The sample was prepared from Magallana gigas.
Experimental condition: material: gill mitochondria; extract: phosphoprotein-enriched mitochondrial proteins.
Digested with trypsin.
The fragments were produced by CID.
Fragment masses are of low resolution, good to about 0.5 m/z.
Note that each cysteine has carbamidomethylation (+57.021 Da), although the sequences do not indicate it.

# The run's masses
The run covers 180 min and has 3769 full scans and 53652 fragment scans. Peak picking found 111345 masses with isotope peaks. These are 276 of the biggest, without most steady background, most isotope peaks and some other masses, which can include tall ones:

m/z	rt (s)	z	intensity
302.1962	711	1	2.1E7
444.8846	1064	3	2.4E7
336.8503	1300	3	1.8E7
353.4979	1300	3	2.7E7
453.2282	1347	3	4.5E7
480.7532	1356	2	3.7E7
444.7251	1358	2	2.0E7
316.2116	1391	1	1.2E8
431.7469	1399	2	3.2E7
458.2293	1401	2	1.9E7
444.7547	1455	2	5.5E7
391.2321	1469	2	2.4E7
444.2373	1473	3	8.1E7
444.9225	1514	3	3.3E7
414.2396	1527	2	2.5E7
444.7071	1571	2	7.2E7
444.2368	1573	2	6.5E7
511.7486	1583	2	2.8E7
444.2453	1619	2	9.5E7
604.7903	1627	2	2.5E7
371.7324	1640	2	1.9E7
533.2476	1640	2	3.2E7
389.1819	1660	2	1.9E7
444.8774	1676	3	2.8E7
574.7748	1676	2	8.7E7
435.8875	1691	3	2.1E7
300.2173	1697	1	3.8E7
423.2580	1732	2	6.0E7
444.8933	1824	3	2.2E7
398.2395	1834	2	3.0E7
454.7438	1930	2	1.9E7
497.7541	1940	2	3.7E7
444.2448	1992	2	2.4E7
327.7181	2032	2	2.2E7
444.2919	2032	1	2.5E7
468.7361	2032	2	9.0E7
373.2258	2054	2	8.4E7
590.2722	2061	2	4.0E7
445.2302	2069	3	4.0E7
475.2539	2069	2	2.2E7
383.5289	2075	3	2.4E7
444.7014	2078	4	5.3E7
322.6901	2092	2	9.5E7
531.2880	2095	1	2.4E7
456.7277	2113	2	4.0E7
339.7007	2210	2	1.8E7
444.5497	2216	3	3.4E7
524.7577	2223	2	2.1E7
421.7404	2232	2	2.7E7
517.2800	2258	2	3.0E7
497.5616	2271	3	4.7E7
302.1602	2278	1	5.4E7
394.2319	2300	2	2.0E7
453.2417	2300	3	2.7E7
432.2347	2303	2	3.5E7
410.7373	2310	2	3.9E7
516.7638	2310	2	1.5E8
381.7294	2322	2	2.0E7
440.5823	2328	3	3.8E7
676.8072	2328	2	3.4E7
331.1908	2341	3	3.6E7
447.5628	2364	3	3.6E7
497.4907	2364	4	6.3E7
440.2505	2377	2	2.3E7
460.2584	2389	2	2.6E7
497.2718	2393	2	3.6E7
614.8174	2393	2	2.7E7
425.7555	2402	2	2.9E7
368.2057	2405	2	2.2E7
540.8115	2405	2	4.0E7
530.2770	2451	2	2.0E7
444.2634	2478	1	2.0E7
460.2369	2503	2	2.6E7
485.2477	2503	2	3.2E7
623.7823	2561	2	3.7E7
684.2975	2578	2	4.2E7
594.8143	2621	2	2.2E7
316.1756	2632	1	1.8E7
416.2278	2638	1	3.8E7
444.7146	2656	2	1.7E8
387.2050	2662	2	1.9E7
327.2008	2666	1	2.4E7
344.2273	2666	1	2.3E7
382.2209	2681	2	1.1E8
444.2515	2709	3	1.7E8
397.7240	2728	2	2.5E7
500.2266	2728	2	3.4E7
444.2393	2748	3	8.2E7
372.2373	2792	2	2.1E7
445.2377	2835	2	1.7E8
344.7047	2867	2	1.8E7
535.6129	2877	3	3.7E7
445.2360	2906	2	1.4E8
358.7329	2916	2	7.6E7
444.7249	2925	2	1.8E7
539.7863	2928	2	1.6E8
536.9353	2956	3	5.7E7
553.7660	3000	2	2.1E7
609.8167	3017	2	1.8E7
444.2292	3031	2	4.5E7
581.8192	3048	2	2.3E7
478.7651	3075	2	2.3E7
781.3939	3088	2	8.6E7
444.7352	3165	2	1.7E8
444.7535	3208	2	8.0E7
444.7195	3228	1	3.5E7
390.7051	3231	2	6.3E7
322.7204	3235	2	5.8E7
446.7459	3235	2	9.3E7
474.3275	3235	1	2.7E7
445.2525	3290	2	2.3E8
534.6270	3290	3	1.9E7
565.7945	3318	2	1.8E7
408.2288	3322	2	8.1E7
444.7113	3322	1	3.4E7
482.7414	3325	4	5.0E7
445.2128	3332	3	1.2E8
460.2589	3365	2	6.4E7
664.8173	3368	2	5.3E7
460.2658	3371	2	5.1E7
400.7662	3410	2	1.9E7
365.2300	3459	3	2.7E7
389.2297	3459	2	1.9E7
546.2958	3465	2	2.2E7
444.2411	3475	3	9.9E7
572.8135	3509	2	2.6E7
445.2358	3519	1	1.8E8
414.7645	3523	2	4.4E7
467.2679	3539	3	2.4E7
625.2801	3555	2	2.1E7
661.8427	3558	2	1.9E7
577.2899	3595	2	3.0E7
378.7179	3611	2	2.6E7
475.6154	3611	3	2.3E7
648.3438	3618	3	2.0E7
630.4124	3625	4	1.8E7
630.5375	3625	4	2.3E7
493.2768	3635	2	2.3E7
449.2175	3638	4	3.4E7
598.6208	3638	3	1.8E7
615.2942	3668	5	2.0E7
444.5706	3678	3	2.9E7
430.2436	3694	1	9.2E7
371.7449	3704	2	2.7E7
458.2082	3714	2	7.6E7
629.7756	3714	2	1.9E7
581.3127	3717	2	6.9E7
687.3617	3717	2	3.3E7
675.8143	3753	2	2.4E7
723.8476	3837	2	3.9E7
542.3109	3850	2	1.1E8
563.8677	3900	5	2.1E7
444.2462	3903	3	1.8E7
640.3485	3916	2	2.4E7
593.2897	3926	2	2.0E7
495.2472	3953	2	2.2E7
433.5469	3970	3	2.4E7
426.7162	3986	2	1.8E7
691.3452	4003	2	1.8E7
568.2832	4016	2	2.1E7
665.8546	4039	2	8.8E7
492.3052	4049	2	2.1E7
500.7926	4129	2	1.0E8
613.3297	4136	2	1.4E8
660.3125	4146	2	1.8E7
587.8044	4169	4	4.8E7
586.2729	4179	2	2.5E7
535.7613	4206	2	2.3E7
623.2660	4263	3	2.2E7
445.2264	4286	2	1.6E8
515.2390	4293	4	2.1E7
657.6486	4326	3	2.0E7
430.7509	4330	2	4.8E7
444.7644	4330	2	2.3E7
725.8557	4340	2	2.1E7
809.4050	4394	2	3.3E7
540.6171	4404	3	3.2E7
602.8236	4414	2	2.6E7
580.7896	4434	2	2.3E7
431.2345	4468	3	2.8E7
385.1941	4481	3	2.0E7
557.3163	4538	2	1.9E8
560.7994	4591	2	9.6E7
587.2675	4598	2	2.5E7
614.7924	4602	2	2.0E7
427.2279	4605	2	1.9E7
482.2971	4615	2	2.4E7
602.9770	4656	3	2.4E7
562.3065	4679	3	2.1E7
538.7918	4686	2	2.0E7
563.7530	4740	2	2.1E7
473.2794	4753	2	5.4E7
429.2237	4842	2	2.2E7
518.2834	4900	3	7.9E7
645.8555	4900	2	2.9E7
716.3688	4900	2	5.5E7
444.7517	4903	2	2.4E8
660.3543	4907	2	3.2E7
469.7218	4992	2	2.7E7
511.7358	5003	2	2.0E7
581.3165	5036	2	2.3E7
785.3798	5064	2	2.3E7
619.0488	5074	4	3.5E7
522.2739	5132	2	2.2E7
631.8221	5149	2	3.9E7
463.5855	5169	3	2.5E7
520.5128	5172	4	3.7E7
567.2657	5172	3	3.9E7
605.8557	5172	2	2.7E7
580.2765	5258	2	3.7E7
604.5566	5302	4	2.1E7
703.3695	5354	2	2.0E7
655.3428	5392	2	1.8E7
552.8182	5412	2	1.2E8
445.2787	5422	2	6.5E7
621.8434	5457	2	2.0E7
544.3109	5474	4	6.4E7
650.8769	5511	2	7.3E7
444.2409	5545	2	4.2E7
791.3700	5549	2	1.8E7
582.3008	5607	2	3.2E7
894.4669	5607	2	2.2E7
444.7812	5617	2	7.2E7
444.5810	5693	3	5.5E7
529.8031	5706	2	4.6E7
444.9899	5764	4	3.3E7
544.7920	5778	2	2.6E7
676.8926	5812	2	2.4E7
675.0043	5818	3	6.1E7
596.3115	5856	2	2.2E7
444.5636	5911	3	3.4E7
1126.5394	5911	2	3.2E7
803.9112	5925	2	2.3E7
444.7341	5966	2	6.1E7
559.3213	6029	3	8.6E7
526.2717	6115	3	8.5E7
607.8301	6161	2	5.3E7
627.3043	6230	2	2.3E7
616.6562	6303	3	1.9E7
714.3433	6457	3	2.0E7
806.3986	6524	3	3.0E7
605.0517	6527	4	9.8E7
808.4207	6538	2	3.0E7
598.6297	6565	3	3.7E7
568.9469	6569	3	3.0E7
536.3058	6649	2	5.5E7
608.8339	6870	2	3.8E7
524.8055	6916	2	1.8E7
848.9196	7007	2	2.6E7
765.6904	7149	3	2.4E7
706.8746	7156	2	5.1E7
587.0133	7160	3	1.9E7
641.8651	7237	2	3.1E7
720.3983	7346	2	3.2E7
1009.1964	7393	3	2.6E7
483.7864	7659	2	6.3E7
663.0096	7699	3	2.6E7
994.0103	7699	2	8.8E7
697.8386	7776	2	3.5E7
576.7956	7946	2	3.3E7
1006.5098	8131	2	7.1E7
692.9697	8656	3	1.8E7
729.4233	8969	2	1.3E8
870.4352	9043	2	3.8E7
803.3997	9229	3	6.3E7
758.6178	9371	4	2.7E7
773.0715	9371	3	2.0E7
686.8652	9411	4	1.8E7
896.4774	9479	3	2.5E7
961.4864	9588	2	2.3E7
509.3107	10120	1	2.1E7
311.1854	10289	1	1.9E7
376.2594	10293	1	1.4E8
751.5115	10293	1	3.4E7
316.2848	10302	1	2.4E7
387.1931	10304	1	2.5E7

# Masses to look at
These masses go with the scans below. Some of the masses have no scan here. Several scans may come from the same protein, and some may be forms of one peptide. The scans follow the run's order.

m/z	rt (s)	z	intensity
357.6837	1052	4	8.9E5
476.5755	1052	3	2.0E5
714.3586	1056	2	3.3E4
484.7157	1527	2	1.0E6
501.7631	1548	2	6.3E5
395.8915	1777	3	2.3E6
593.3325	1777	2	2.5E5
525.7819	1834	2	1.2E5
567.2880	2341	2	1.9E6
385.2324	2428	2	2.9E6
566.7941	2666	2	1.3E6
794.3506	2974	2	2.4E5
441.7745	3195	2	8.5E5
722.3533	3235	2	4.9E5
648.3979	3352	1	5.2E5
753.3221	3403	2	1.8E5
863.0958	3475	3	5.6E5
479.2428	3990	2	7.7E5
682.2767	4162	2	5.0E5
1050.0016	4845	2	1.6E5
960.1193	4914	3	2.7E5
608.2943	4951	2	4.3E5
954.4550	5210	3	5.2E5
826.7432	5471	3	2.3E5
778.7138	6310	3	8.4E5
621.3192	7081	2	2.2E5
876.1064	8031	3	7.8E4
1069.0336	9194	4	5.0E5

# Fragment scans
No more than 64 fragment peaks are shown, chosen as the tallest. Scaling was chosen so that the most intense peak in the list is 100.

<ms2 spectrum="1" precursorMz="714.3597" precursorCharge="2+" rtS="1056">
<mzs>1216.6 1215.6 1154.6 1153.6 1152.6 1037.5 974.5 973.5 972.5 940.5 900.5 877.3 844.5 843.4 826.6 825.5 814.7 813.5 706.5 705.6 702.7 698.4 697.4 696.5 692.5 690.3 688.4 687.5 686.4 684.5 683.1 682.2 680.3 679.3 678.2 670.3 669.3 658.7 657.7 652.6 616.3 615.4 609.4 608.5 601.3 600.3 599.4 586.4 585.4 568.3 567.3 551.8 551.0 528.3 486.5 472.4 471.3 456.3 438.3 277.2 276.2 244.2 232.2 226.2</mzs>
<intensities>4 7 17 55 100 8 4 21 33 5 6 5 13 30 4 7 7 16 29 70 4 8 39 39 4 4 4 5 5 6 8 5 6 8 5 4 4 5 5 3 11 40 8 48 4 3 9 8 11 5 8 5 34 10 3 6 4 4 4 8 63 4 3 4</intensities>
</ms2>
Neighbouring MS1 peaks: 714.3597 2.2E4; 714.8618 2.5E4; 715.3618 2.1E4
Labelled peaks:
m/z 276.2: y2
m/z 438.3: b4-H2O
m/z 456.3: b4
m/z 528.3: y4
m/z 551.0: y9++
m/z 567.3: b5-H2O
m/z 585.4: b5
m/z 599.4: y10-H2O++
m/z 608.5: y10++
m/z 615.4: y5
m/z 616.3: y5 13C
m/z 686.4: a6
m/z 705.6: precursor-H2O++
m/z 813.5: b7
m/z 814.7: b7 13C
m/z 825.5: y7-H2O
m/z 826.6: y7-H2O 13C
m/z 843.4: y7
m/z 844.5: y7 13C
m/z 900.5: b8
m/z 972.5: y8
m/z 973.5: y8 13C
m/z 1037.5: b9
m/z 1152.6: b10
m/z 1153.6: b10 13C
m/z 1215.6: y10
m/z 1216.6: y10 13C
Ranked matches:
- LVDKEEVSHDTR [0.99]
Source protein: NADH-cytochrome b5 reductase (A0A8W8MU76, Magallana gigas)

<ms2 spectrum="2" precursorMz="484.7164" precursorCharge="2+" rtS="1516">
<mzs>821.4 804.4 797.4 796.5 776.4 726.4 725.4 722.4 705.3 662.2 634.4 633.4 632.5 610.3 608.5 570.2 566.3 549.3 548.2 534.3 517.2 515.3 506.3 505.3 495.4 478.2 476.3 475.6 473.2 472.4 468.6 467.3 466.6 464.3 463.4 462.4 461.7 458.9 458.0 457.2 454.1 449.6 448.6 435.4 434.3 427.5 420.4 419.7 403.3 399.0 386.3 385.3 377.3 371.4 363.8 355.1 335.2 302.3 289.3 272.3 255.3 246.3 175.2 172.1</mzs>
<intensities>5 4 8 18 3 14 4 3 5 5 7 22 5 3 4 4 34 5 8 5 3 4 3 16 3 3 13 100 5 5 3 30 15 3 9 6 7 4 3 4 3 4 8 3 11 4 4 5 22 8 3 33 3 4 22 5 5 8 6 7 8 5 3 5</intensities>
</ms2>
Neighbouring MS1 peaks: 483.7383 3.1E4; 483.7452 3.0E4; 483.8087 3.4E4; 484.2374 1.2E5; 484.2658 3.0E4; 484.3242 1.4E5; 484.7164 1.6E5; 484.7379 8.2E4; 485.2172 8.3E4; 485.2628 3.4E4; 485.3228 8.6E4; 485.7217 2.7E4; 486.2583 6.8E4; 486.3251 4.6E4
Labelled peaks:
m/z 175.2: y1
m/z 289.3: y2
m/z 363.8: y5++
m/z 385.3: b3-H2O or y3-H2O
m/z 403.3: y3 or b3
m/z 475.6: precursor-H2O++
m/z 566.3: y4
m/z 726.4: y5
m/z 776.4: b6-H2O
Ranked matches:
- ELCYNNR [0.99]
Source protein: Proteasome subunit beta (CGI_10010305, K1QBT2, Magallana gigas)

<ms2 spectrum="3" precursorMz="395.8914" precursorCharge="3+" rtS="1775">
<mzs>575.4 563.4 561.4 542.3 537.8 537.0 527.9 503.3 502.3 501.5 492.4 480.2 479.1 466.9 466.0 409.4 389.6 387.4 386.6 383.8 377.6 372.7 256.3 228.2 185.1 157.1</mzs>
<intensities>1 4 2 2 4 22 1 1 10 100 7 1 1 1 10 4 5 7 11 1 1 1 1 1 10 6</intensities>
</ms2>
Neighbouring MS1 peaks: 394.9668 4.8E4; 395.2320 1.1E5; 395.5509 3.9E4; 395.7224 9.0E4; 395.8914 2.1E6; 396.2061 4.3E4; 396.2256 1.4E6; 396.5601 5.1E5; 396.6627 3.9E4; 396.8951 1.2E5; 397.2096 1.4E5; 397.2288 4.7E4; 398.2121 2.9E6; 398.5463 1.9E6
Labelled peaks:
m/z 185.1: b2
m/z 409.4: y7++
m/z 466.0: y8++
m/z 492.4: y9-H2O++
m/z 501.5: y9++
m/z 537.0: y10++
Ranked matches:
- LAAINKDGVER [0.99]
Source protein: Proteasome subunit beta (CGI_10010305, K1QBT2, Magallana gigas)

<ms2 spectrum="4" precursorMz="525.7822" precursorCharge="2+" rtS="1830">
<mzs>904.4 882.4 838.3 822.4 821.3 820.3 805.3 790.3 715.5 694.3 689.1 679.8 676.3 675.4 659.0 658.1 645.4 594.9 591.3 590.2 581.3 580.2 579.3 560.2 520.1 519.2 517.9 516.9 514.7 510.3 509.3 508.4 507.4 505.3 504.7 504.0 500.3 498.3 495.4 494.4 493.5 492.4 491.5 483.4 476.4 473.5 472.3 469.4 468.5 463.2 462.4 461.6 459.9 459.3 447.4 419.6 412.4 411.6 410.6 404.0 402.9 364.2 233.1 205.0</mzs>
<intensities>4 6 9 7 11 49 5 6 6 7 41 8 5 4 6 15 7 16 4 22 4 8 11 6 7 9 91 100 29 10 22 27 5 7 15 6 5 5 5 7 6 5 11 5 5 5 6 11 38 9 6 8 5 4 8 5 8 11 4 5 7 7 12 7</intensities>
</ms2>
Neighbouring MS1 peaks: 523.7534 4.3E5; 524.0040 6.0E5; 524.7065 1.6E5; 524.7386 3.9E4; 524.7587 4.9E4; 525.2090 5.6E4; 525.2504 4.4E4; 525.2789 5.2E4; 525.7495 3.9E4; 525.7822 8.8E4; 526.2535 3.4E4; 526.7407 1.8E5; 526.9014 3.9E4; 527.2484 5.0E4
Labelled peaks: nothing assigned
Ranked matches: not identified

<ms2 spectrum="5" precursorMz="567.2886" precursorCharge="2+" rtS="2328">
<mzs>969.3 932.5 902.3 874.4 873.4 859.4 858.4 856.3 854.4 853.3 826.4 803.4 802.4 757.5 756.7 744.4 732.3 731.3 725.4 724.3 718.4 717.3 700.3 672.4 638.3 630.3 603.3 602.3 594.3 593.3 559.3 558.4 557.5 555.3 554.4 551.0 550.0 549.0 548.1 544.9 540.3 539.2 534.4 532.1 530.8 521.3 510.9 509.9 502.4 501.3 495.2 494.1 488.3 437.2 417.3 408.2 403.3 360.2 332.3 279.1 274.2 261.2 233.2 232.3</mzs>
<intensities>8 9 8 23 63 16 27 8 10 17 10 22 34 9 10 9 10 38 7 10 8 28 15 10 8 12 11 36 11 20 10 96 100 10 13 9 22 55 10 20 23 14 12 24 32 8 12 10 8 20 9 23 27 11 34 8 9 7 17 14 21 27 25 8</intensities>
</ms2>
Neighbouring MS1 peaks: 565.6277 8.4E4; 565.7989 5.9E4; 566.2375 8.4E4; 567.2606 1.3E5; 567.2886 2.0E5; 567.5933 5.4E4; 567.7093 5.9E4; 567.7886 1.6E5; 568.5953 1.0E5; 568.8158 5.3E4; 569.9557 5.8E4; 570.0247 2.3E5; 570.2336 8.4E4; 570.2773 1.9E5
Labelled peaks:
m/z 233.2: a2
m/z 261.2: b2
m/z 332.3: b3
m/z 360.2: y3
m/z 403.3: b4
m/z 417.3: y4
m/z 437.2: y9++
m/z 488.3: y5
m/z 510.9: y10++
m/z 602.3: y6
m/z 603.3: y6 13C
m/z 700.3: b7-NH3
m/z 717.3: b7
m/z 718.4: b7 13C
m/z 731.3: y7
m/z 732.3: y7 13C
m/z 802.4: y8
m/z 803.4: y8 13C
m/z 856.3: y9-NH3
m/z 873.4: y9
m/z 874.4: y9 13C
m/z 902.3: b9
Ranked matches:
- LFAAENAGQGR [0.99]
Source protein: Cofilin (CGI_10027462, K1PYB0, Magallana gigas)

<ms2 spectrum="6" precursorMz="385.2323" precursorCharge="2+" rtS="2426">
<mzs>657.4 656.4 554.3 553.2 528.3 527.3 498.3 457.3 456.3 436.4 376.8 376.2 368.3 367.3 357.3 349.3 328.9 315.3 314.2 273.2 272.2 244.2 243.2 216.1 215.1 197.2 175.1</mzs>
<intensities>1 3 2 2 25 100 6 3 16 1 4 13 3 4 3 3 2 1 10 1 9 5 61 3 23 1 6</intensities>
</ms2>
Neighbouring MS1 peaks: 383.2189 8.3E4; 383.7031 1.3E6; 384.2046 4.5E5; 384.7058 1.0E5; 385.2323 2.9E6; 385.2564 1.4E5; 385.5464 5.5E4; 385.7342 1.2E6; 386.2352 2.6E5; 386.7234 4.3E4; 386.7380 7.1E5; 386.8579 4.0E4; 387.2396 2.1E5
Labelled peaks:
m/z 175.1: y1
m/z 215.1: a2
m/z 243.2: b2
m/z 272.2: y2
m/z 314.2: b3
m/z 328.9: y6++
m/z 357.3: a4
m/z 376.2: precursor-H2O++
m/z 456.3: y4
m/z 457.3: y4 13C
m/z 498.3: b5
m/z 527.3: y5
m/z 528.3: y5 13C
m/z 656.4: y6
m/z 657.4: y6 13C
Ranked matches:
- LEAAIPR [0.99]
Source protein: Guanine nucleotide-binding protein subunit gamma (CGI_10015431, K1QCN7, Magallana gigas)

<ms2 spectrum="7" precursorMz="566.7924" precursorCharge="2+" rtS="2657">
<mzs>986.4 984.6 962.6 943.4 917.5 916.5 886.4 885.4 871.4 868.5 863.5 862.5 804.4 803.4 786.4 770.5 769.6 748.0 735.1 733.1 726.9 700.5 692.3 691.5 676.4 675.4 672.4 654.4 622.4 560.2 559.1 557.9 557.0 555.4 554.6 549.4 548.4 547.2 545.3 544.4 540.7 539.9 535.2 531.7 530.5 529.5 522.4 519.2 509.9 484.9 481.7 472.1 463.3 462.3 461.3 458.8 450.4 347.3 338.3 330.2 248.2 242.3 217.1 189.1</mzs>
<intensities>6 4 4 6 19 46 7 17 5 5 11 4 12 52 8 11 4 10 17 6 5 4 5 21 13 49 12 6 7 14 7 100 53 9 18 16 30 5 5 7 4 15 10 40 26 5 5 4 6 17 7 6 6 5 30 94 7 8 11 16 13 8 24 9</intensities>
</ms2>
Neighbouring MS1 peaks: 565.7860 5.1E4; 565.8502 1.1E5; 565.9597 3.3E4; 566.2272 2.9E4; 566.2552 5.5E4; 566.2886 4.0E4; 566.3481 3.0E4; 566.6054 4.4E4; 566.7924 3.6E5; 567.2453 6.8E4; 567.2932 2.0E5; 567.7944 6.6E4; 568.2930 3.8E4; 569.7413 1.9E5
Labelled peaks: nothing assigned
Ranked matches: unassigned

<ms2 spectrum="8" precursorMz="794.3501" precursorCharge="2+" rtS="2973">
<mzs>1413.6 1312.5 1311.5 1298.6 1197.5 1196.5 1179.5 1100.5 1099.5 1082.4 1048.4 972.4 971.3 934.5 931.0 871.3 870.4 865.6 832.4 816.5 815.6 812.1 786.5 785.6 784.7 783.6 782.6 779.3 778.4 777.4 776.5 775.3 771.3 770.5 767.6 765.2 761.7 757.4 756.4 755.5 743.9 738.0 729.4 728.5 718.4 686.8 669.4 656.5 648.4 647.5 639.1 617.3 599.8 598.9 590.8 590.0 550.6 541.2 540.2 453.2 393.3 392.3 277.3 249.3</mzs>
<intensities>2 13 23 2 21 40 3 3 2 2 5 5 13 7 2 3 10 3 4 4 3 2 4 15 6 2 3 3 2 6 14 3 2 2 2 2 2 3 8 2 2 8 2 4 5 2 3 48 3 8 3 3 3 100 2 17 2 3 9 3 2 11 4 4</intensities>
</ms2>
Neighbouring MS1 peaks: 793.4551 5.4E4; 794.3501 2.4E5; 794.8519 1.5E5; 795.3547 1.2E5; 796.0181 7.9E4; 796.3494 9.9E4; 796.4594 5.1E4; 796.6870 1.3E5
Labelled peaks:
m/z 249.3: a2
m/z 277.3: b2
m/z 392.3: b3
m/z 393.3: b3 13C
m/z 453.2: y3
m/z 540.2: y4
m/z 541.2: y4 13C
m/z 590.0: y10-H2O++
m/z 598.9: y10++
m/z 617.3: b5
m/z 647.5: y11-H2O++
m/z 656.5: y11++
m/z 669.4: y5
m/z 718.4: b6
m/z 738.0: y12++
m/z 756.4: y6
m/z 757.4: y6 13C
m/z 785.6: precursor-H2O++
m/z 832.4: b7
m/z 870.4: y7
m/z 871.3: y7 13C
m/z 971.3: y8
m/z 972.4: y8 13C
m/z 1048.4: b9
m/z 1082.4: y9-NH3
m/z 1179.5: y10-NH3
m/z 1196.5: y10
m/z 1197.5: y10 13C
m/z 1298.6: b11
m/z 1311.5: y11
m/z 1312.5: y11 13C
m/z 1413.6: b12
Ranked matches:
- IYDPQTNSESYDR [0.99]
Source protein: 5'-nucleotidase domain-containing protein 3 (A0A8W8IL27, Magallana gigas)

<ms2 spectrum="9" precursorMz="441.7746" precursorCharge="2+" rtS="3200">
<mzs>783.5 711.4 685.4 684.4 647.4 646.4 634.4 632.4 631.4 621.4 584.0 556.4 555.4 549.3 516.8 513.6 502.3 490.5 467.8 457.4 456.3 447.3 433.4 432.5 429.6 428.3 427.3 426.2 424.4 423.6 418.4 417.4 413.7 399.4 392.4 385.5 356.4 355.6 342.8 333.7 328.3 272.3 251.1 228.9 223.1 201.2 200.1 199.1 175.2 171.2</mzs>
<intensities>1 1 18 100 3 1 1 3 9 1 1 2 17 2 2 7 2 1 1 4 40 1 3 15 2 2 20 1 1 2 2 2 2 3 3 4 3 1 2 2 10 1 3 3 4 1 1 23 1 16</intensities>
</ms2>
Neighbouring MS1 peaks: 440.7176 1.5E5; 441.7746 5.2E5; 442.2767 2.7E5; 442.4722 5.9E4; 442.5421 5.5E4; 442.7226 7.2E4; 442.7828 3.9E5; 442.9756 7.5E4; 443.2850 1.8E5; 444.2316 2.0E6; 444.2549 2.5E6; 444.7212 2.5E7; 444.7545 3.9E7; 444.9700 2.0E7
Labelled peaks:
m/z 171.2: a2
m/z 199.1: b2
m/z 228.9: y4++
m/z 328.3: b3
m/z 342.8: y6++
m/z 392.4: y7++
m/z 399.4: a4
m/z 427.3: b4
m/z 428.3: b4 13C
m/z 456.3: y4
m/z 457.4: y4 13C
m/z 555.4: y5
m/z 556.4: y5 13C
m/z 684.4: y6
m/z 685.4: y6 13C
Ranked matches:
- VVEVPLAR [0.99]
Source protein: Saposin B-type domain-containing protein (A0A8W8IAL2, Magallana gigas)

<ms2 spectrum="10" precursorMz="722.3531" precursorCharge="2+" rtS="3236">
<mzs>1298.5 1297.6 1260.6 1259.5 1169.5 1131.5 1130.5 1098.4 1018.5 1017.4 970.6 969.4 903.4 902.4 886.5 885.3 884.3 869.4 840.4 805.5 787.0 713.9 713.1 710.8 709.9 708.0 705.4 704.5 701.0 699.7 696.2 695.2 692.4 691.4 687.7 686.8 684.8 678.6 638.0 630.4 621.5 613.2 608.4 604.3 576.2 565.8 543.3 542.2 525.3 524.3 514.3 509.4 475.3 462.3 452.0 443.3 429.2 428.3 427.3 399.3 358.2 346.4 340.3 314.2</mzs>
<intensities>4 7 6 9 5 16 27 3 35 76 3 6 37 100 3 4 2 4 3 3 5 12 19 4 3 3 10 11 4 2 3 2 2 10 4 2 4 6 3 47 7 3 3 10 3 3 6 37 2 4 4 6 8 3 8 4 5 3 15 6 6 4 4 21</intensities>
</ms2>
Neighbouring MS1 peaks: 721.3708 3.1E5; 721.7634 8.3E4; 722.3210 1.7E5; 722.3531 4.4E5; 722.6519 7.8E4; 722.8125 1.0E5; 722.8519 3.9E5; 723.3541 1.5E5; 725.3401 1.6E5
Labelled peaks:
m/z 314.2: b3
m/z 399.3: a4
m/z 427.3: b4
m/z 428.3: b4 13C
m/z 475.3: y4
m/z 514.3: a5
m/z 524.3: b5-H2O
m/z 542.2: b5
m/z 543.3: b5 13C
m/z 565.8: y10++
m/z 604.3: y5
m/z 630.4: y11++
m/z 691.4: y6
m/z 692.4: y6 13C
m/z 713.1: precursor-H2O++
m/z 805.5: y7
m/z 840.4: b8
m/z 885.3: y8-NH3
m/z 886.5: y8-NH3 13C
m/z 902.4: y8
m/z 903.4: y8 13C
m/z 969.4: b9
m/z 1017.4: y9
m/z 1018.5: y9 13C
m/z 1098.4: b10
m/z 1130.5: y10
m/z 1131.5: y10 13C
m/z 1169.5: b11
m/z 1259.5: y11
m/z 1260.6: y11 13C
m/z 1297.6: b12
m/z 1298.5: b12 13C
Ranked matches:
- ALEIDPNSEEAQK [0.99]
Source protein: Stress-induced-phosphoprotein 1 (A0A8W8I6N1, Magallana gigas)

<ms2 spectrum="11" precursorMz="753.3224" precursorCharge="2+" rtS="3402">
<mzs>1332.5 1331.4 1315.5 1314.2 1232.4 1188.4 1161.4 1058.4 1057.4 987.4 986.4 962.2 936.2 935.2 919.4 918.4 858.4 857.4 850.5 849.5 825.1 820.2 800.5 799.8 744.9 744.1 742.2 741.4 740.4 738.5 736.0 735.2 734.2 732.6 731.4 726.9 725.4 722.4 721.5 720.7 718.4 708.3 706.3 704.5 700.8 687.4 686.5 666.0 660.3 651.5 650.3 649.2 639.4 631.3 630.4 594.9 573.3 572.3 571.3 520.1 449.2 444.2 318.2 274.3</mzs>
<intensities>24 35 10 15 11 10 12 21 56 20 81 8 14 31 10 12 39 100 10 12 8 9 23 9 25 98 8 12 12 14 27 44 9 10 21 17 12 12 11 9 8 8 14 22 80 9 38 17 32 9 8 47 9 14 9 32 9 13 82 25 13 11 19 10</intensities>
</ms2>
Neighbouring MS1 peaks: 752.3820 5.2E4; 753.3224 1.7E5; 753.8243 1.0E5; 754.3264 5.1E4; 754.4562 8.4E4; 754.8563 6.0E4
Labelled peaks:
m/z 318.2: b3
m/z 449.2: b4
m/z 520.1: b5
m/z 571.3: y5
m/z 572.3: y5 13C
m/z 594.9: y11++
m/z 649.2: b6
m/z 650.3: b6 13C
m/z 660.3: y12++
m/z 686.5: y6
m/z 687.4: y6 13C
m/z 706.3: b7
m/z 744.1: precursor-H2O++
m/z 800.5: y7
m/z 820.2: b8
m/z 857.4: y8
m/z 858.4: y8 13C
m/z 935.2: b9
m/z 936.2: b9 13C
m/z 986.4: y9
m/z 987.4: y9 13C
m/z 1057.4: y10
m/z 1058.4: y10 13C
m/z 1161.4: b11
m/z 1188.4: y11
m/z 1232.4: b12
m/z 1331.4: b13
m/z 1332.5: b13 13C
Ranked matches:
- DAMMAEGNDPEAVR [0.99]
Source protein: Stress-induced-phosphoprotein 1 (A0A8W8I6N1, Magallana gigas)

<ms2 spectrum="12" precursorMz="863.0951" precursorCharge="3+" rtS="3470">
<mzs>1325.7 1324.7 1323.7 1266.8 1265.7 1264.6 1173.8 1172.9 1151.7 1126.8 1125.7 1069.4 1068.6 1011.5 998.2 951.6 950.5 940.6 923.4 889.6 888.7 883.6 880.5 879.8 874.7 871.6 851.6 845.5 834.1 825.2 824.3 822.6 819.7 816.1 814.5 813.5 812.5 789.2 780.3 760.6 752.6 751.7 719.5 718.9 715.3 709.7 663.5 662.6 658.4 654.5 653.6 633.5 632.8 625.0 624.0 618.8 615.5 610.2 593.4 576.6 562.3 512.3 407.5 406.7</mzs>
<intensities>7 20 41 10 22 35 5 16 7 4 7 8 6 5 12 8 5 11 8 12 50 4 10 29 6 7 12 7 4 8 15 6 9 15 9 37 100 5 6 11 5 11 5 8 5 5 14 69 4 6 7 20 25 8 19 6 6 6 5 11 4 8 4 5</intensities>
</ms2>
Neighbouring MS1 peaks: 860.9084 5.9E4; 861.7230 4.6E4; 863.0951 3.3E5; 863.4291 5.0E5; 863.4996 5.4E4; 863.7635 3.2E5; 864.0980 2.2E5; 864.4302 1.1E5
Labelled peaks:
m/z 576.6: b11++
m/z 593.4: b5
m/z 632.8: b12++
m/z 658.4: y6
m/z 662.6: y14++
m/z 715.3: y7
m/z 718.9: y15++
m/z 751.7: b15-H2O++
m/z 760.6: b15++
m/z 812.5: y8
m/z 813.5: y8 13C
m/z 824.3: b17++
m/z 879.8: b18-H2O++
m/z 883.6: y18++
m/z 888.7: b18++
m/z 940.6: y9
m/z 950.5: b9
m/z 998.2: y21++
m/z 1011.5: y10
m/z 1068.6: y11
m/z 1125.7: y12
m/z 1126.8: y12 13C
m/z 1151.7: b11
m/z 1172.9: b24++
m/z 1264.6: b12
m/z 1265.7: b12 13C
m/z 1323.7: y14
m/z 1324.7: y14 13C
Ranked matches:
- LHNDLGTAQSNLPTGGAQPGPSTEPK [0.99]
Source protein: a variant or close relative of UBX domain-containing protein 4 (CGI_10016556, K1R5U8, Magallana gigas)

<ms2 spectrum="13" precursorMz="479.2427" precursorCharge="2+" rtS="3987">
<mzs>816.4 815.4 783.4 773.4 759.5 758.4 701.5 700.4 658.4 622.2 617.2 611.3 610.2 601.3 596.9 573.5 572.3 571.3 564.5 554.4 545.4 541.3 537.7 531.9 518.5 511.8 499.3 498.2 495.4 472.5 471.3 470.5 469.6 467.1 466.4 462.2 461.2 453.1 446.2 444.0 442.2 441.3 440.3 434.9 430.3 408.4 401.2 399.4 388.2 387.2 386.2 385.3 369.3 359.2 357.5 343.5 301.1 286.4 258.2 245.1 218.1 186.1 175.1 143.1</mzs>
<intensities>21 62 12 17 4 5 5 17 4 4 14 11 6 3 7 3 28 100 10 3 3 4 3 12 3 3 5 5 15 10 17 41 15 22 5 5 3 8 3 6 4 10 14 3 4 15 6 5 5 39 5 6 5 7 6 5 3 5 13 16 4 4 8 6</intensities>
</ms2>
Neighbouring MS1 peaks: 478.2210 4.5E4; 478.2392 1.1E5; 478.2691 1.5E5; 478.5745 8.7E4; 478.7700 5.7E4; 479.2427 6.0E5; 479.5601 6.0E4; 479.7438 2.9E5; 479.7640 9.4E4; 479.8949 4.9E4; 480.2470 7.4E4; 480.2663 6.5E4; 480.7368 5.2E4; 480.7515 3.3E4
Labelled peaks:
m/z 143.1: b2
m/z 175.1: y1
m/z 258.2: b3
m/z 387.2: b4
m/z 388.2: b4 13C
m/z 408.4: y6++
m/z 470.5: precursor-H2O++
m/z 554.4: y4-NH3
m/z 571.3: y4
m/z 572.3: y4 13C
m/z 700.4: y5
m/z 701.5: y5 13C
m/z 783.4: b7
m/z 815.4: y6
m/z 816.4: y6 13C
Ranked matches:
- AADEPWLR [0.99]
Source protein: Large ribosomal subunit protein uL23m (A0A8W8J2P2, Magallana gigas)

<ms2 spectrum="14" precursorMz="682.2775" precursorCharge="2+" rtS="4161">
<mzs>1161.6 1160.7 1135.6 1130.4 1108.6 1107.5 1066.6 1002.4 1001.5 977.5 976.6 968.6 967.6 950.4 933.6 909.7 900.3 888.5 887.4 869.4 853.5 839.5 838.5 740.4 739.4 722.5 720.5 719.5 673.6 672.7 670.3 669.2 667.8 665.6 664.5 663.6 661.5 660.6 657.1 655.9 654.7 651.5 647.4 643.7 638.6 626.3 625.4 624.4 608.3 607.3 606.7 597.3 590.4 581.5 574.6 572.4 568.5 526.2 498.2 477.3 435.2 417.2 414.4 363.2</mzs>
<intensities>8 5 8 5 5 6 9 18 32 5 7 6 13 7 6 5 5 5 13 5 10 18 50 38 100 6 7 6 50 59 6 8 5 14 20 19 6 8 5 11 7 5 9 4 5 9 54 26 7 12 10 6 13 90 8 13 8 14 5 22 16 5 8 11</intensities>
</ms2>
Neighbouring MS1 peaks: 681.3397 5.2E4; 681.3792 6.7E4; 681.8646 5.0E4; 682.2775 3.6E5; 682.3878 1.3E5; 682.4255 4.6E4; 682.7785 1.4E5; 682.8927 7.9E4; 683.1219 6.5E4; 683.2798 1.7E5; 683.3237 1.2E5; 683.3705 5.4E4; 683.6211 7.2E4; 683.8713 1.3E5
Labelled peaks:
m/z 363.2: b3
m/z 477.3: y4
m/z 498.2: a4
m/z 526.2: b4
m/z 572.4: y9-H2O++
m/z 581.5: y9++
m/z 597.3: a5
m/z 607.3: b5-H2O
m/z 624.4: y5
m/z 625.4: b5
m/z 626.3: b5 13C
m/z 739.4: y6
m/z 838.5: y7
m/z 839.5: y7 13C
m/z 869.4: b7-H2O
m/z 887.4: b7
m/z 888.5: b7 13C
m/z 1001.5: y8
m/z 1002.4: b8
m/z 1130.4: b9
m/z 1161.6: y9
Ranked matches:
- SDCYVDFDQSK [0.99]
Source protein: J domain-containing protein (A0A8W8JHN9, Magallana gigas)

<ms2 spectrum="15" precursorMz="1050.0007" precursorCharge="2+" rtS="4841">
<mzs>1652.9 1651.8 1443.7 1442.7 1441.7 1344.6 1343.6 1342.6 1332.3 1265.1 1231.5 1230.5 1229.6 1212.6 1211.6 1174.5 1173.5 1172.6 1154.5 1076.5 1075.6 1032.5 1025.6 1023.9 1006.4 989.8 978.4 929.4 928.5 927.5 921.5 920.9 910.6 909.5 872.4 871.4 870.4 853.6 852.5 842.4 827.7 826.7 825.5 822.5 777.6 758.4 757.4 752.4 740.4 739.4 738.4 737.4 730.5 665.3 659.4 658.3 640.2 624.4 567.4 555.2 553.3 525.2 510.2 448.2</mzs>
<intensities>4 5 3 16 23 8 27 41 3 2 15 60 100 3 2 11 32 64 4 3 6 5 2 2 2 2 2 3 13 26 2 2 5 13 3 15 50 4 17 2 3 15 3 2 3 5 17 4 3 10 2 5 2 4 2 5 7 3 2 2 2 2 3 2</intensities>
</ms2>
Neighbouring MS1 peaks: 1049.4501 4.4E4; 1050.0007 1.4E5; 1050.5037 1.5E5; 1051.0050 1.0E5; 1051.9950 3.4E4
Labelled peaks:
m/z 448.2: b5
m/z 640.2: b7-H2O
m/z 658.3: b7
m/z 659.4: b7 13C
m/z 665.3: y6
m/z 739.4: b8-H2O
m/z 752.4: y7
m/z 757.4: b8
m/z 758.4: b8 13C
m/z 826.7: y16++
m/z 842.4: a9
m/z 852.5: b9-H2O
m/z 853.6: b9-H2O 13C
m/z 870.4: b9
m/z 871.4: b9 13C
m/z 909.5: b10-H2O
m/z 910.6: b10-H2O 13C
m/z 927.5: b10
m/z 928.5: b10 13C
m/z 978.4: y9
m/z 1006.4: b11-H2O
m/z 1075.6: y10
m/z 1076.5: y10 13C
m/z 1154.5: y11-H2O
m/z 1172.6: y11
m/z 1173.5: y11 13C
m/z 1211.6: y12-H2O
m/z 1212.6: y12-NH3
m/z 1229.6: y12
m/z 1230.5: y12 13C
m/z 1342.6: y13
m/z 1343.6: y13 13C
m/z 1441.7: y14
m/z 1442.7: y14 13C
m/z 1651.8: y16
m/z 1652.9: y16 13C
Ranked matches:
- MGGDSPIVLGPPPESSNESTK [0.99]
Source protein: J domain-containing protein (A0A8W8NBQ2, Magallana gigas)

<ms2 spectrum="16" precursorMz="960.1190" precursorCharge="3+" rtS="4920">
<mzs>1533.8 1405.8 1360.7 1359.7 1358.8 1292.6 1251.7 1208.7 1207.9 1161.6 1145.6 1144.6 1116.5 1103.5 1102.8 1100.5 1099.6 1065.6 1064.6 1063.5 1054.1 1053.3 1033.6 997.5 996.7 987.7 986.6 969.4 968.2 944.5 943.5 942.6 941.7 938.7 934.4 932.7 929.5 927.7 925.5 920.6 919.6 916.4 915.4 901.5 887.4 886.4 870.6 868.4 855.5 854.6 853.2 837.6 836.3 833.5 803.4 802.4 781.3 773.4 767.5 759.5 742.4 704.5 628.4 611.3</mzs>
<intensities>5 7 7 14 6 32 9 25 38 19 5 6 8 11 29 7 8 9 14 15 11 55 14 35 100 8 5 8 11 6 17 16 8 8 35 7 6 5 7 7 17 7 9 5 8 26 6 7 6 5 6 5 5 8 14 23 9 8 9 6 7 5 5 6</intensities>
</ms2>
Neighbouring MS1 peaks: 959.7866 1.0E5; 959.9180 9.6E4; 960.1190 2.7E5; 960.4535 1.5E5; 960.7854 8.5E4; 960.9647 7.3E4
Labelled peaks:
m/z 773.4: b8
m/z 781.3: y6
m/z 868.4: b9-H2O
m/z 886.4: b9
m/z 887.4: b9 13C
m/z 915.4: a10
m/z 919.6: y16++
m/z 934.4: b19++
m/z 943.5: b10
m/z 944.5: b10 13C
m/z 968.2: y17++
m/z 996.7: y18++
m/z 1053.3: y19++
m/z 1102.8: y20++
m/z 1207.9: y22++
m/z 1292.6: b25-H2O++
Ranked matches:
- M[+15.9949]GGDSPIVLGPPPESSNESTKLNYDEK with an M+1 precursor [0.75]
- M[+15.9949]GGDSPIVLGPPPESSN[+0.9840]ESTKLNYDEK [0.10]
- other [0.15]
Source protein: J domain-containing protein (A0A8W8NBQ2, Magallana gigas)

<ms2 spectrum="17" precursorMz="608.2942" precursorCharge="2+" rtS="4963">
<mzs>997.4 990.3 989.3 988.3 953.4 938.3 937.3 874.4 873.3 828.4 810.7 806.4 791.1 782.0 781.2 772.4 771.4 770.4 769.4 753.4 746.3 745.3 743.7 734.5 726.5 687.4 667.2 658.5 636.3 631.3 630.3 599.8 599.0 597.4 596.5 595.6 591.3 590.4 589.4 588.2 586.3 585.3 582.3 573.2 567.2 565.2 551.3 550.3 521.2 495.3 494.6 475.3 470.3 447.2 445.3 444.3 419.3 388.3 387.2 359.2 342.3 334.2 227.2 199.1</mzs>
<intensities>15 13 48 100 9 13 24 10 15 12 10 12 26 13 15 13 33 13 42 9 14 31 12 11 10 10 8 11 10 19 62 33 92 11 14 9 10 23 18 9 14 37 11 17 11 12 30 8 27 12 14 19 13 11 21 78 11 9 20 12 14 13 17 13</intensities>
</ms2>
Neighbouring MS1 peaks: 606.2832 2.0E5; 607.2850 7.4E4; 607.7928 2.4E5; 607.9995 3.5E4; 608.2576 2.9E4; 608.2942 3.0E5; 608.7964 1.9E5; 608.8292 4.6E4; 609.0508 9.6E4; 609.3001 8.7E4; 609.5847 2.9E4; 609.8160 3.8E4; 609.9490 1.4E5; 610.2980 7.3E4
Labelled peaks:
m/z 199.1: a2
m/z 227.2: b2
m/z 342.3: b3
m/z 387.2: y3
m/z 444.3: y4
m/z 445.3: y4 13C
m/z 470.3: b4
m/z 551.3: y9++
m/z 567.2: b5-H2O
m/z 585.3: b5
m/z 586.3: b5 13C
m/z 599.0: precursor-H2O++
m/z 630.3: y5
m/z 631.3: y5 13C
m/z 745.3: y6
m/z 746.3: y6 13C
m/z 753.4: b6-H2O
m/z 771.4: b6
m/z 772.4: b6 13C
m/z 828.4: b7
m/z 873.3: y7
m/z 874.4: y7 13C
m/z 988.3: y8
m/z 989.3: y8 13C
Ranked matches:
- LLDQDWGPDR with an M+1 precursor [0.90]
- FADLYMSNVR [0.05]
Source protein: Mitochondria-eating protein C-terminal domain-containing protein (A0A8W8KIX6, Magallana gigas) (or a close relative)

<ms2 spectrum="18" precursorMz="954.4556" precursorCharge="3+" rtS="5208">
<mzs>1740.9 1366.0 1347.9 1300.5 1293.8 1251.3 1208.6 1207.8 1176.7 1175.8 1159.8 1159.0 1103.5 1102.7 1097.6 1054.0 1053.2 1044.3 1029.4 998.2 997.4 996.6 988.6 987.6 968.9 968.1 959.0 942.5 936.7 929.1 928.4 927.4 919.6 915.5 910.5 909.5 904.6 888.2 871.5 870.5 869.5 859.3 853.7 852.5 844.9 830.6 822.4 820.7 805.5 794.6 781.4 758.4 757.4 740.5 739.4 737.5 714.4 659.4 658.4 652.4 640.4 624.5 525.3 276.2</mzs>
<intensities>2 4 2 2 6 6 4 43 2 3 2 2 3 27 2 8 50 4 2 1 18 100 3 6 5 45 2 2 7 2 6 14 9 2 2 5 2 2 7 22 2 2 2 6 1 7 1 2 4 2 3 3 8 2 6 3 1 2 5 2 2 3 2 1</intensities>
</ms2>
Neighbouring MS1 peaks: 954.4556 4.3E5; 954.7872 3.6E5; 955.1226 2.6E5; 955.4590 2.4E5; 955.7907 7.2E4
Against scan 15, the neutral mass is about 762.36 Da heavier. Recurring here: scan 15's b7, b8, b9 and b10. Moved by the same mass, divided by the ion's charge: that scan's y9 to 1740.9 (y15 here), y16++ to 1207.8 (y22++ here).
Labelled peaks:
m/z 658.4: b7
m/z 659.4: b7 13C
m/z 739.4: b8-H2O
m/z 740.5: b8-H2O 13C
m/z 757.4: b8
m/z 758.4: b8 13C
m/z 781.4: y6
m/z 805.5: y22+++
m/z 852.5: b9-H2O
m/z 870.5: b9
m/z 871.5: b9 13C
m/z 919.6: y16++
m/z 927.4: b10
m/z 928.4: b10 13C
m/z 968.1: y17++
m/z 987.6: y18-H2O++
m/z 996.6: y18++
m/z 1053.2: y19++
m/z 1102.7: y20++
m/z 1159.0: y21++
m/z 1207.8: y22++
m/z 1208.6: y10-H2O
m/z 1251.3: y23++
m/z 1293.8: b25++
m/z 1740.9: y15
Ranked matches:
- MGGDSPIVLGPPPESSNESTKLNYDEK [0.99]
Source protein: J domain-containing protein (A0A8W8NBQ2, Magallana gigas)

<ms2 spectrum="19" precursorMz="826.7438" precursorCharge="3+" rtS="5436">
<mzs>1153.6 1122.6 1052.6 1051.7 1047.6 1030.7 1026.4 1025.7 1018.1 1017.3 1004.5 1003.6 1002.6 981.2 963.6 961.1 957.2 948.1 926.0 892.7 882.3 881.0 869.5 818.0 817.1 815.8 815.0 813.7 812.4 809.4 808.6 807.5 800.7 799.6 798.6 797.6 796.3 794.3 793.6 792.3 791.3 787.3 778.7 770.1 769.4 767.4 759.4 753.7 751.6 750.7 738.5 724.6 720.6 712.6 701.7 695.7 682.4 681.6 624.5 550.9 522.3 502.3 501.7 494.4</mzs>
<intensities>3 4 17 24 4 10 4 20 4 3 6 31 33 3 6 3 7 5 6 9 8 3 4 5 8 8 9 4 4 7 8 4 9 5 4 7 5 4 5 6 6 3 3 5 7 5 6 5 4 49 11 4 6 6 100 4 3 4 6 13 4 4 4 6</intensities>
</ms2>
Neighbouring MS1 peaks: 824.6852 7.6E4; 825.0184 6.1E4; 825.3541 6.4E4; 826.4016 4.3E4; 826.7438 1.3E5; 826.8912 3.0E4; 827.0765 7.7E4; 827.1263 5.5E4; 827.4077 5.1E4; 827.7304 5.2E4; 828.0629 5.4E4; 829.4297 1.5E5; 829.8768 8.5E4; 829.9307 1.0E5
Labelled peaks: nothing assigned
Ranked matches: unassigned

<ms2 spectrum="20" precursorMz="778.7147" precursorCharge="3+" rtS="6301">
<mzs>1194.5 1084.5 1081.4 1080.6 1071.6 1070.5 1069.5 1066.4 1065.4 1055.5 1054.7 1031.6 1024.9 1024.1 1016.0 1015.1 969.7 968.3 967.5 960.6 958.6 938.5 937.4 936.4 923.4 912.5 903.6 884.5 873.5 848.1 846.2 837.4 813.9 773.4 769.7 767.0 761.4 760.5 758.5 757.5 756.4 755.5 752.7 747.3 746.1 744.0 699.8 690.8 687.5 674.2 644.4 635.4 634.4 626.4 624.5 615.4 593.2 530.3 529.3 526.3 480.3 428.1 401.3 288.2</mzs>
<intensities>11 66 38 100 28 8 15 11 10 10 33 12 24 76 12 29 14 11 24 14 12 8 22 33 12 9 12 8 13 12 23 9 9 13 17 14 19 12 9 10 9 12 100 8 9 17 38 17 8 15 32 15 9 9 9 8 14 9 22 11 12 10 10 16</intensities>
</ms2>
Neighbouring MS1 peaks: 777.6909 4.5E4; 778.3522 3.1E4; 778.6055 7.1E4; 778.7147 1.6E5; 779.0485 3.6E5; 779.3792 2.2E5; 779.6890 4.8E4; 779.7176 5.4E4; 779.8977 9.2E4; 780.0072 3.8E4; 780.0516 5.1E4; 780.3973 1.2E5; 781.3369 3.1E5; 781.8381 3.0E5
Labelled peaks:
m/z 288.2: y2
m/z 401.3: y3
m/z 428.1: b7++
m/z 526.3: b9-H2O++
m/z 529.3: y4
m/z 530.3: y4 13C
m/z 626.4: y5-H2O or b11-H2O++
m/z 635.4: b11++
m/z 644.4: y5
m/z 690.8: b12-H2O++
m/z 699.8: b12++
m/z 773.4: y6
m/z 846.2: b14++
m/z 903.6: b15++
m/z 936.4: y7
m/z 937.4: y7 13C
m/z 967.5: b16++
m/z 1015.1: b17-H2O++
m/z 1024.1: b17++
m/z 1054.7: y17++
m/z 1065.4: y8
m/z 1069.5: b9
m/z 1070.5: b9 13C
m/z 1071.6: b18-H2O++
m/z 1080.6: b18++
m/z 1194.5: y9
Ranked matches:
- LLTHTCETIAEEYEDQIIR [0.99]
Source protein: Saposin B-type domain-containing protein (A0A8W8IAL2, Magallana gigas)

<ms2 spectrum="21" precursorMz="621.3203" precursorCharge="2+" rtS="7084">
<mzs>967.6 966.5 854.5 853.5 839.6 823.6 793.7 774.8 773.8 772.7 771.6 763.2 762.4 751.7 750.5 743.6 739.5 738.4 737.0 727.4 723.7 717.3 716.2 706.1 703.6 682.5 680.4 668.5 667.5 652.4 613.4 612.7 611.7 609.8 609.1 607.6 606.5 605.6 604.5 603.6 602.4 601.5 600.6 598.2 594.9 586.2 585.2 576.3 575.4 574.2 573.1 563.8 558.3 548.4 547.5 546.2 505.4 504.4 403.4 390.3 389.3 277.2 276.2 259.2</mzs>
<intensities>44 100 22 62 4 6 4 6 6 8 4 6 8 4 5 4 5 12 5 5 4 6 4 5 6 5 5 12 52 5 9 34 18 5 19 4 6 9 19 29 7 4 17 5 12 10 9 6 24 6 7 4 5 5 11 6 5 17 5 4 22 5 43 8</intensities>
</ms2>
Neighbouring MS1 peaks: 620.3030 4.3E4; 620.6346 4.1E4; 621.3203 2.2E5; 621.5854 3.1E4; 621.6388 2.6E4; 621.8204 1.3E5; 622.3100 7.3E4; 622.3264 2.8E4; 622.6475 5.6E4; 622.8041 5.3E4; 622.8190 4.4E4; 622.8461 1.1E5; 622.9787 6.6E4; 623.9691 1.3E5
Labelled peaks:
m/z 259.2: b2-NH3
m/z 276.2: b2
m/z 389.3: b3
m/z 390.3: b3 13C
m/z 403.4: y3
m/z 504.4: y4
m/z 505.4: y4 13C
m/z 558.3: b4-NH3
m/z 575.4: b4
m/z 576.3: b4 13C
m/z 612.7: precursor-H2O++
m/z 667.5: y5
m/z 668.5: y5 13C
m/z 738.4: b5
m/z 739.5: b5 13C
m/z 839.6: b6
m/z 853.5: y6
m/z 854.5: y6 13C
m/z 966.5: y7
m/z 967.6: y7 13C
Ranked matches:
- FQLWYTIDR [0.99]
Source protein: NADH-cytochrome b5 reductase (A0A8W8MU76, Magallana gigas)

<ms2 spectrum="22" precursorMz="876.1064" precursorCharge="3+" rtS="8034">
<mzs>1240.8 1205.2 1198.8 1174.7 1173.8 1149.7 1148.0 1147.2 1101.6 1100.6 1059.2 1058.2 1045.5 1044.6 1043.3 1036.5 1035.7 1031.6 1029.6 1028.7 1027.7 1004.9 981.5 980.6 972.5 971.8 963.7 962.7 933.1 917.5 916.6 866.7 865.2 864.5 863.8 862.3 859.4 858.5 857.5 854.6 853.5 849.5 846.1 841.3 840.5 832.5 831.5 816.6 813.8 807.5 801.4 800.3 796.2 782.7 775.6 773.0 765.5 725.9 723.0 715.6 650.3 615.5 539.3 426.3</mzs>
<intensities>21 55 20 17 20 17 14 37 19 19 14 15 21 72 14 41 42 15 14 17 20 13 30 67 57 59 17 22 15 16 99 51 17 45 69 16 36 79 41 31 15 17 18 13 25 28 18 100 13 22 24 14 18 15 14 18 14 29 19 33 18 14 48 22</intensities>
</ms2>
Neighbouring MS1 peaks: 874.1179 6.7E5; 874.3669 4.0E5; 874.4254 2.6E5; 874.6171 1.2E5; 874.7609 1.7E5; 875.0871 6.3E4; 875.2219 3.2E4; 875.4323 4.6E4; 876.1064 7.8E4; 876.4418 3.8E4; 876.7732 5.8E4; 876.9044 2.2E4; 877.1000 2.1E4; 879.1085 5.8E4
Labelled peaks:
m/z 426.3: b4
m/z 539.3: b5
m/z 615.5: y11++
m/z 650.3: b6-NH3
m/z 715.6: y13++
m/z 773.0: y14++
m/z 816.6: y15++
m/z 832.5: b15-H2O++
m/z 916.6: y17++
m/z 980.6: y18++
m/z 1044.6: y19++
m/z 1101.6: y10
m/z 1205.2: b22++
m/z 1240.8: b23++
Ranked matches:
- [-17.0265]-QISNLQQSISDAEQRGENALKDAK [0.99]
Source protein: Keratin, type II cytoskeletal 1 (KRT1, P04264, Homo sapiens) (or a close relative), a common contaminant

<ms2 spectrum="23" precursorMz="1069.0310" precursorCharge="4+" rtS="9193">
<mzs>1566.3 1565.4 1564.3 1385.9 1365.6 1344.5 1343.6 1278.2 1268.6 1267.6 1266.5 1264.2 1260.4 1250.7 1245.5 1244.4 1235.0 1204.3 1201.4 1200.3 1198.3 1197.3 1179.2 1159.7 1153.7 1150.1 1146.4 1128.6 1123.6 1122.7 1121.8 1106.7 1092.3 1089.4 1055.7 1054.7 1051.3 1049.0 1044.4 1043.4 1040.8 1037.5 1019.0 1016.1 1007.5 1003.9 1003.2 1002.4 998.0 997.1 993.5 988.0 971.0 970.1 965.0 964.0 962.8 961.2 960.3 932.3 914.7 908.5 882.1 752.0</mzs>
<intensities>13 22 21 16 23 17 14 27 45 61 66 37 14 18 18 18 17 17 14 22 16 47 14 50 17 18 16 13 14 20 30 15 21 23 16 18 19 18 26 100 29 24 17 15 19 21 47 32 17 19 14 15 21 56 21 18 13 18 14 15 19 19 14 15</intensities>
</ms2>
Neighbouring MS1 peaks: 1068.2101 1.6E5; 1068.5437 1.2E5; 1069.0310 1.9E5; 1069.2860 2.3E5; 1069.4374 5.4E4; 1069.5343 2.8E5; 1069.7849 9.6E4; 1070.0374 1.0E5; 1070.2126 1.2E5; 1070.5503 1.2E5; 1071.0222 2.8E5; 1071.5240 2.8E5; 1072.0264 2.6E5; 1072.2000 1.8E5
Labelled peaks:
m/z 908.5: y8
m/z 970.1: b27+++
m/z 1003.2: b28+++
m/z 1007.5: y9
m/z 1043.4: y29+++
m/z 1146.4: b11
m/z 1159.7: y32+++
m/z 1197.3: y33+++
m/z 1200.3: y22++
m/z 1264.2: y23++ or y35+++
m/z 1266.5: y12
m/z 1267.6: y12 13C
m/z 1365.6: y13
m/z 1564.3: y29++
Ranked matches:
- LPDGTSLLN[+0.9840]SFPSSDTLQCVHSVVSQHVGSDVTLSTVYPK [0.40]
- LPDGTSLLNSFPSSDTLQCVHSVVSQHVGSDVTLSTVYPK with an M+1 precursor [0.35]
- other [0.25]
Source protein: UBX domain-containing protein 4 (CGI_10016556, K1R5U8, Magallana gigas), if the peptide is right

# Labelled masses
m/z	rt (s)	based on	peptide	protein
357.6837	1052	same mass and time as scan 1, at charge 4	LVDKEEVSHDTR	NADH-cytochrome b5 reductase (A0A8W8MU76)
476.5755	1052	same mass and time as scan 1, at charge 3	LVDKEEVSHDTR	NADH-cytochrome b5 reductase (A0A8W8MU76)
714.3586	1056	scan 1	LVDKEEVSHDTR	NADH-cytochrome b5 reductase (A0A8W8MU76)
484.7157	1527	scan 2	ELCYNNR	Proteasome subunit beta (K1QBT2)
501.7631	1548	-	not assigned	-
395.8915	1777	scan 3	LAAINKDGVER	Proteasome subunit beta (K1QBT2)
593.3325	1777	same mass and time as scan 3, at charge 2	LAAINKDGVER	Proteasome subunit beta (K1QBT2)
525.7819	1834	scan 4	not assigned	-
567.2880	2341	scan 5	LFAAENAGQGR	Cofilin (K1PYB0)
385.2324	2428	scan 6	LEAAIPR	Guanine nucleotide-binding protein subunit gamma (K1QCN7)
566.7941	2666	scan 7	not assigned	-
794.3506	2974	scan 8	IYDPQTNSESYDR	5'-nucleotidase domain-containing protein 3 (A0A8W8IL27)
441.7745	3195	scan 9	VVEVPLAR	Saposin B-type domain-containing protein (A0A8W8IAL2)
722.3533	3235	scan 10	ALEIDPNSEEAQK	Stress-induced-phosphoprotein 1 (A0A8W8I6N1)
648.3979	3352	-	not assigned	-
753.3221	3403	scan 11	DAMMAEGNDPEAVR	Stress-induced-phosphoprotein 1 (A0A8W8I6N1)
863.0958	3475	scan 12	LHNDLGTAQSNLPTGGAQPGPSTEPK	a variant or close relative of UBX domain-containing protein 4 (K1R5U8)
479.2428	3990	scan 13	AADEPWLR	Large ribosomal subunit protein uL23m (A0A8W8J2P2)
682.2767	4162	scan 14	SDCYVDFDQSK	J domain-containing protein (A0A8W8JHN9)
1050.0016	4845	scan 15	MGGDSPIVLGPPPESSNESTK	J domain-containing protein (A0A8W8NBQ2)
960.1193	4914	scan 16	M[+15.9949]GGDSPIVLGPPPESSNESTKLNYDEK with an M+1 precursor (uncertain)	J domain-containing protein (A0A8W8NBQ2)
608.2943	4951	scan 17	LLDQDWGPDR with an M+1 precursor	Mitochondria-eating protein C-terminal domain-containing protein (A0A8W8KIX6) (or a close relative)
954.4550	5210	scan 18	MGGDSPIVLGPPPESSNESTKLNYDEK	J domain-containing protein (A0A8W8NBQ2)
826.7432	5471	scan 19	not assigned	-
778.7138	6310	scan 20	LLTHTCETIAEEYEDQIIR	Saposin B-type domain-containing protein (A0A8W8IAL2)
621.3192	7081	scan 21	FQLWYTIDR	NADH-cytochrome b5 reductase (A0A8W8MU76)
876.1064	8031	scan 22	[-17.0265]-QISNLQQSISDAEQRGENALKDAK	KRT1 of Homo sapiens (or a close relative), a contaminant
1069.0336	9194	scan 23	LPDGTSLLN[+0.9840]SFPSSDTLQCVHSVVSQHVGSDVTLSTVYPK (only a guess)	UBX domain-containing protein 4 (K1R5U8), if the peptide is right

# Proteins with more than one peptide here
- Scans 1 and 21: 2 peptides of NADH-cytochrome b5 reductase (A0A8W8MU76, Magallana gigas). These scans cover residues 53-64 and 239-247 of its 307 residues.
- Scans 2 and 3: 2 peptides of Proteasome subunit beta (CGI_10010305, K1QBT2, Magallana gigas). These scans cover residues 102-108 and 193-203 of its 218 residues.
- Scans 9 and 20: 2 peptides of Saposin B-type domain-containing protein (A0A8W8IAL2, Magallana gigas). These scans cover residues 64-71 and 127-145 of its 223 residues.
- Scans 10 and 11: 2 peptides of Stress-induced-phosphoprotein 1 (A0A8W8I6N1, Magallana gigas). These scans cover residues 495-507 and 511-524 of its 581 residues.
- Scans 15, 16 and 18: 2 peptides of J domain-containing protein (A0A8W8NBQ2, Magallana gigas). These scans cover residues 170-196 of its 230 residues.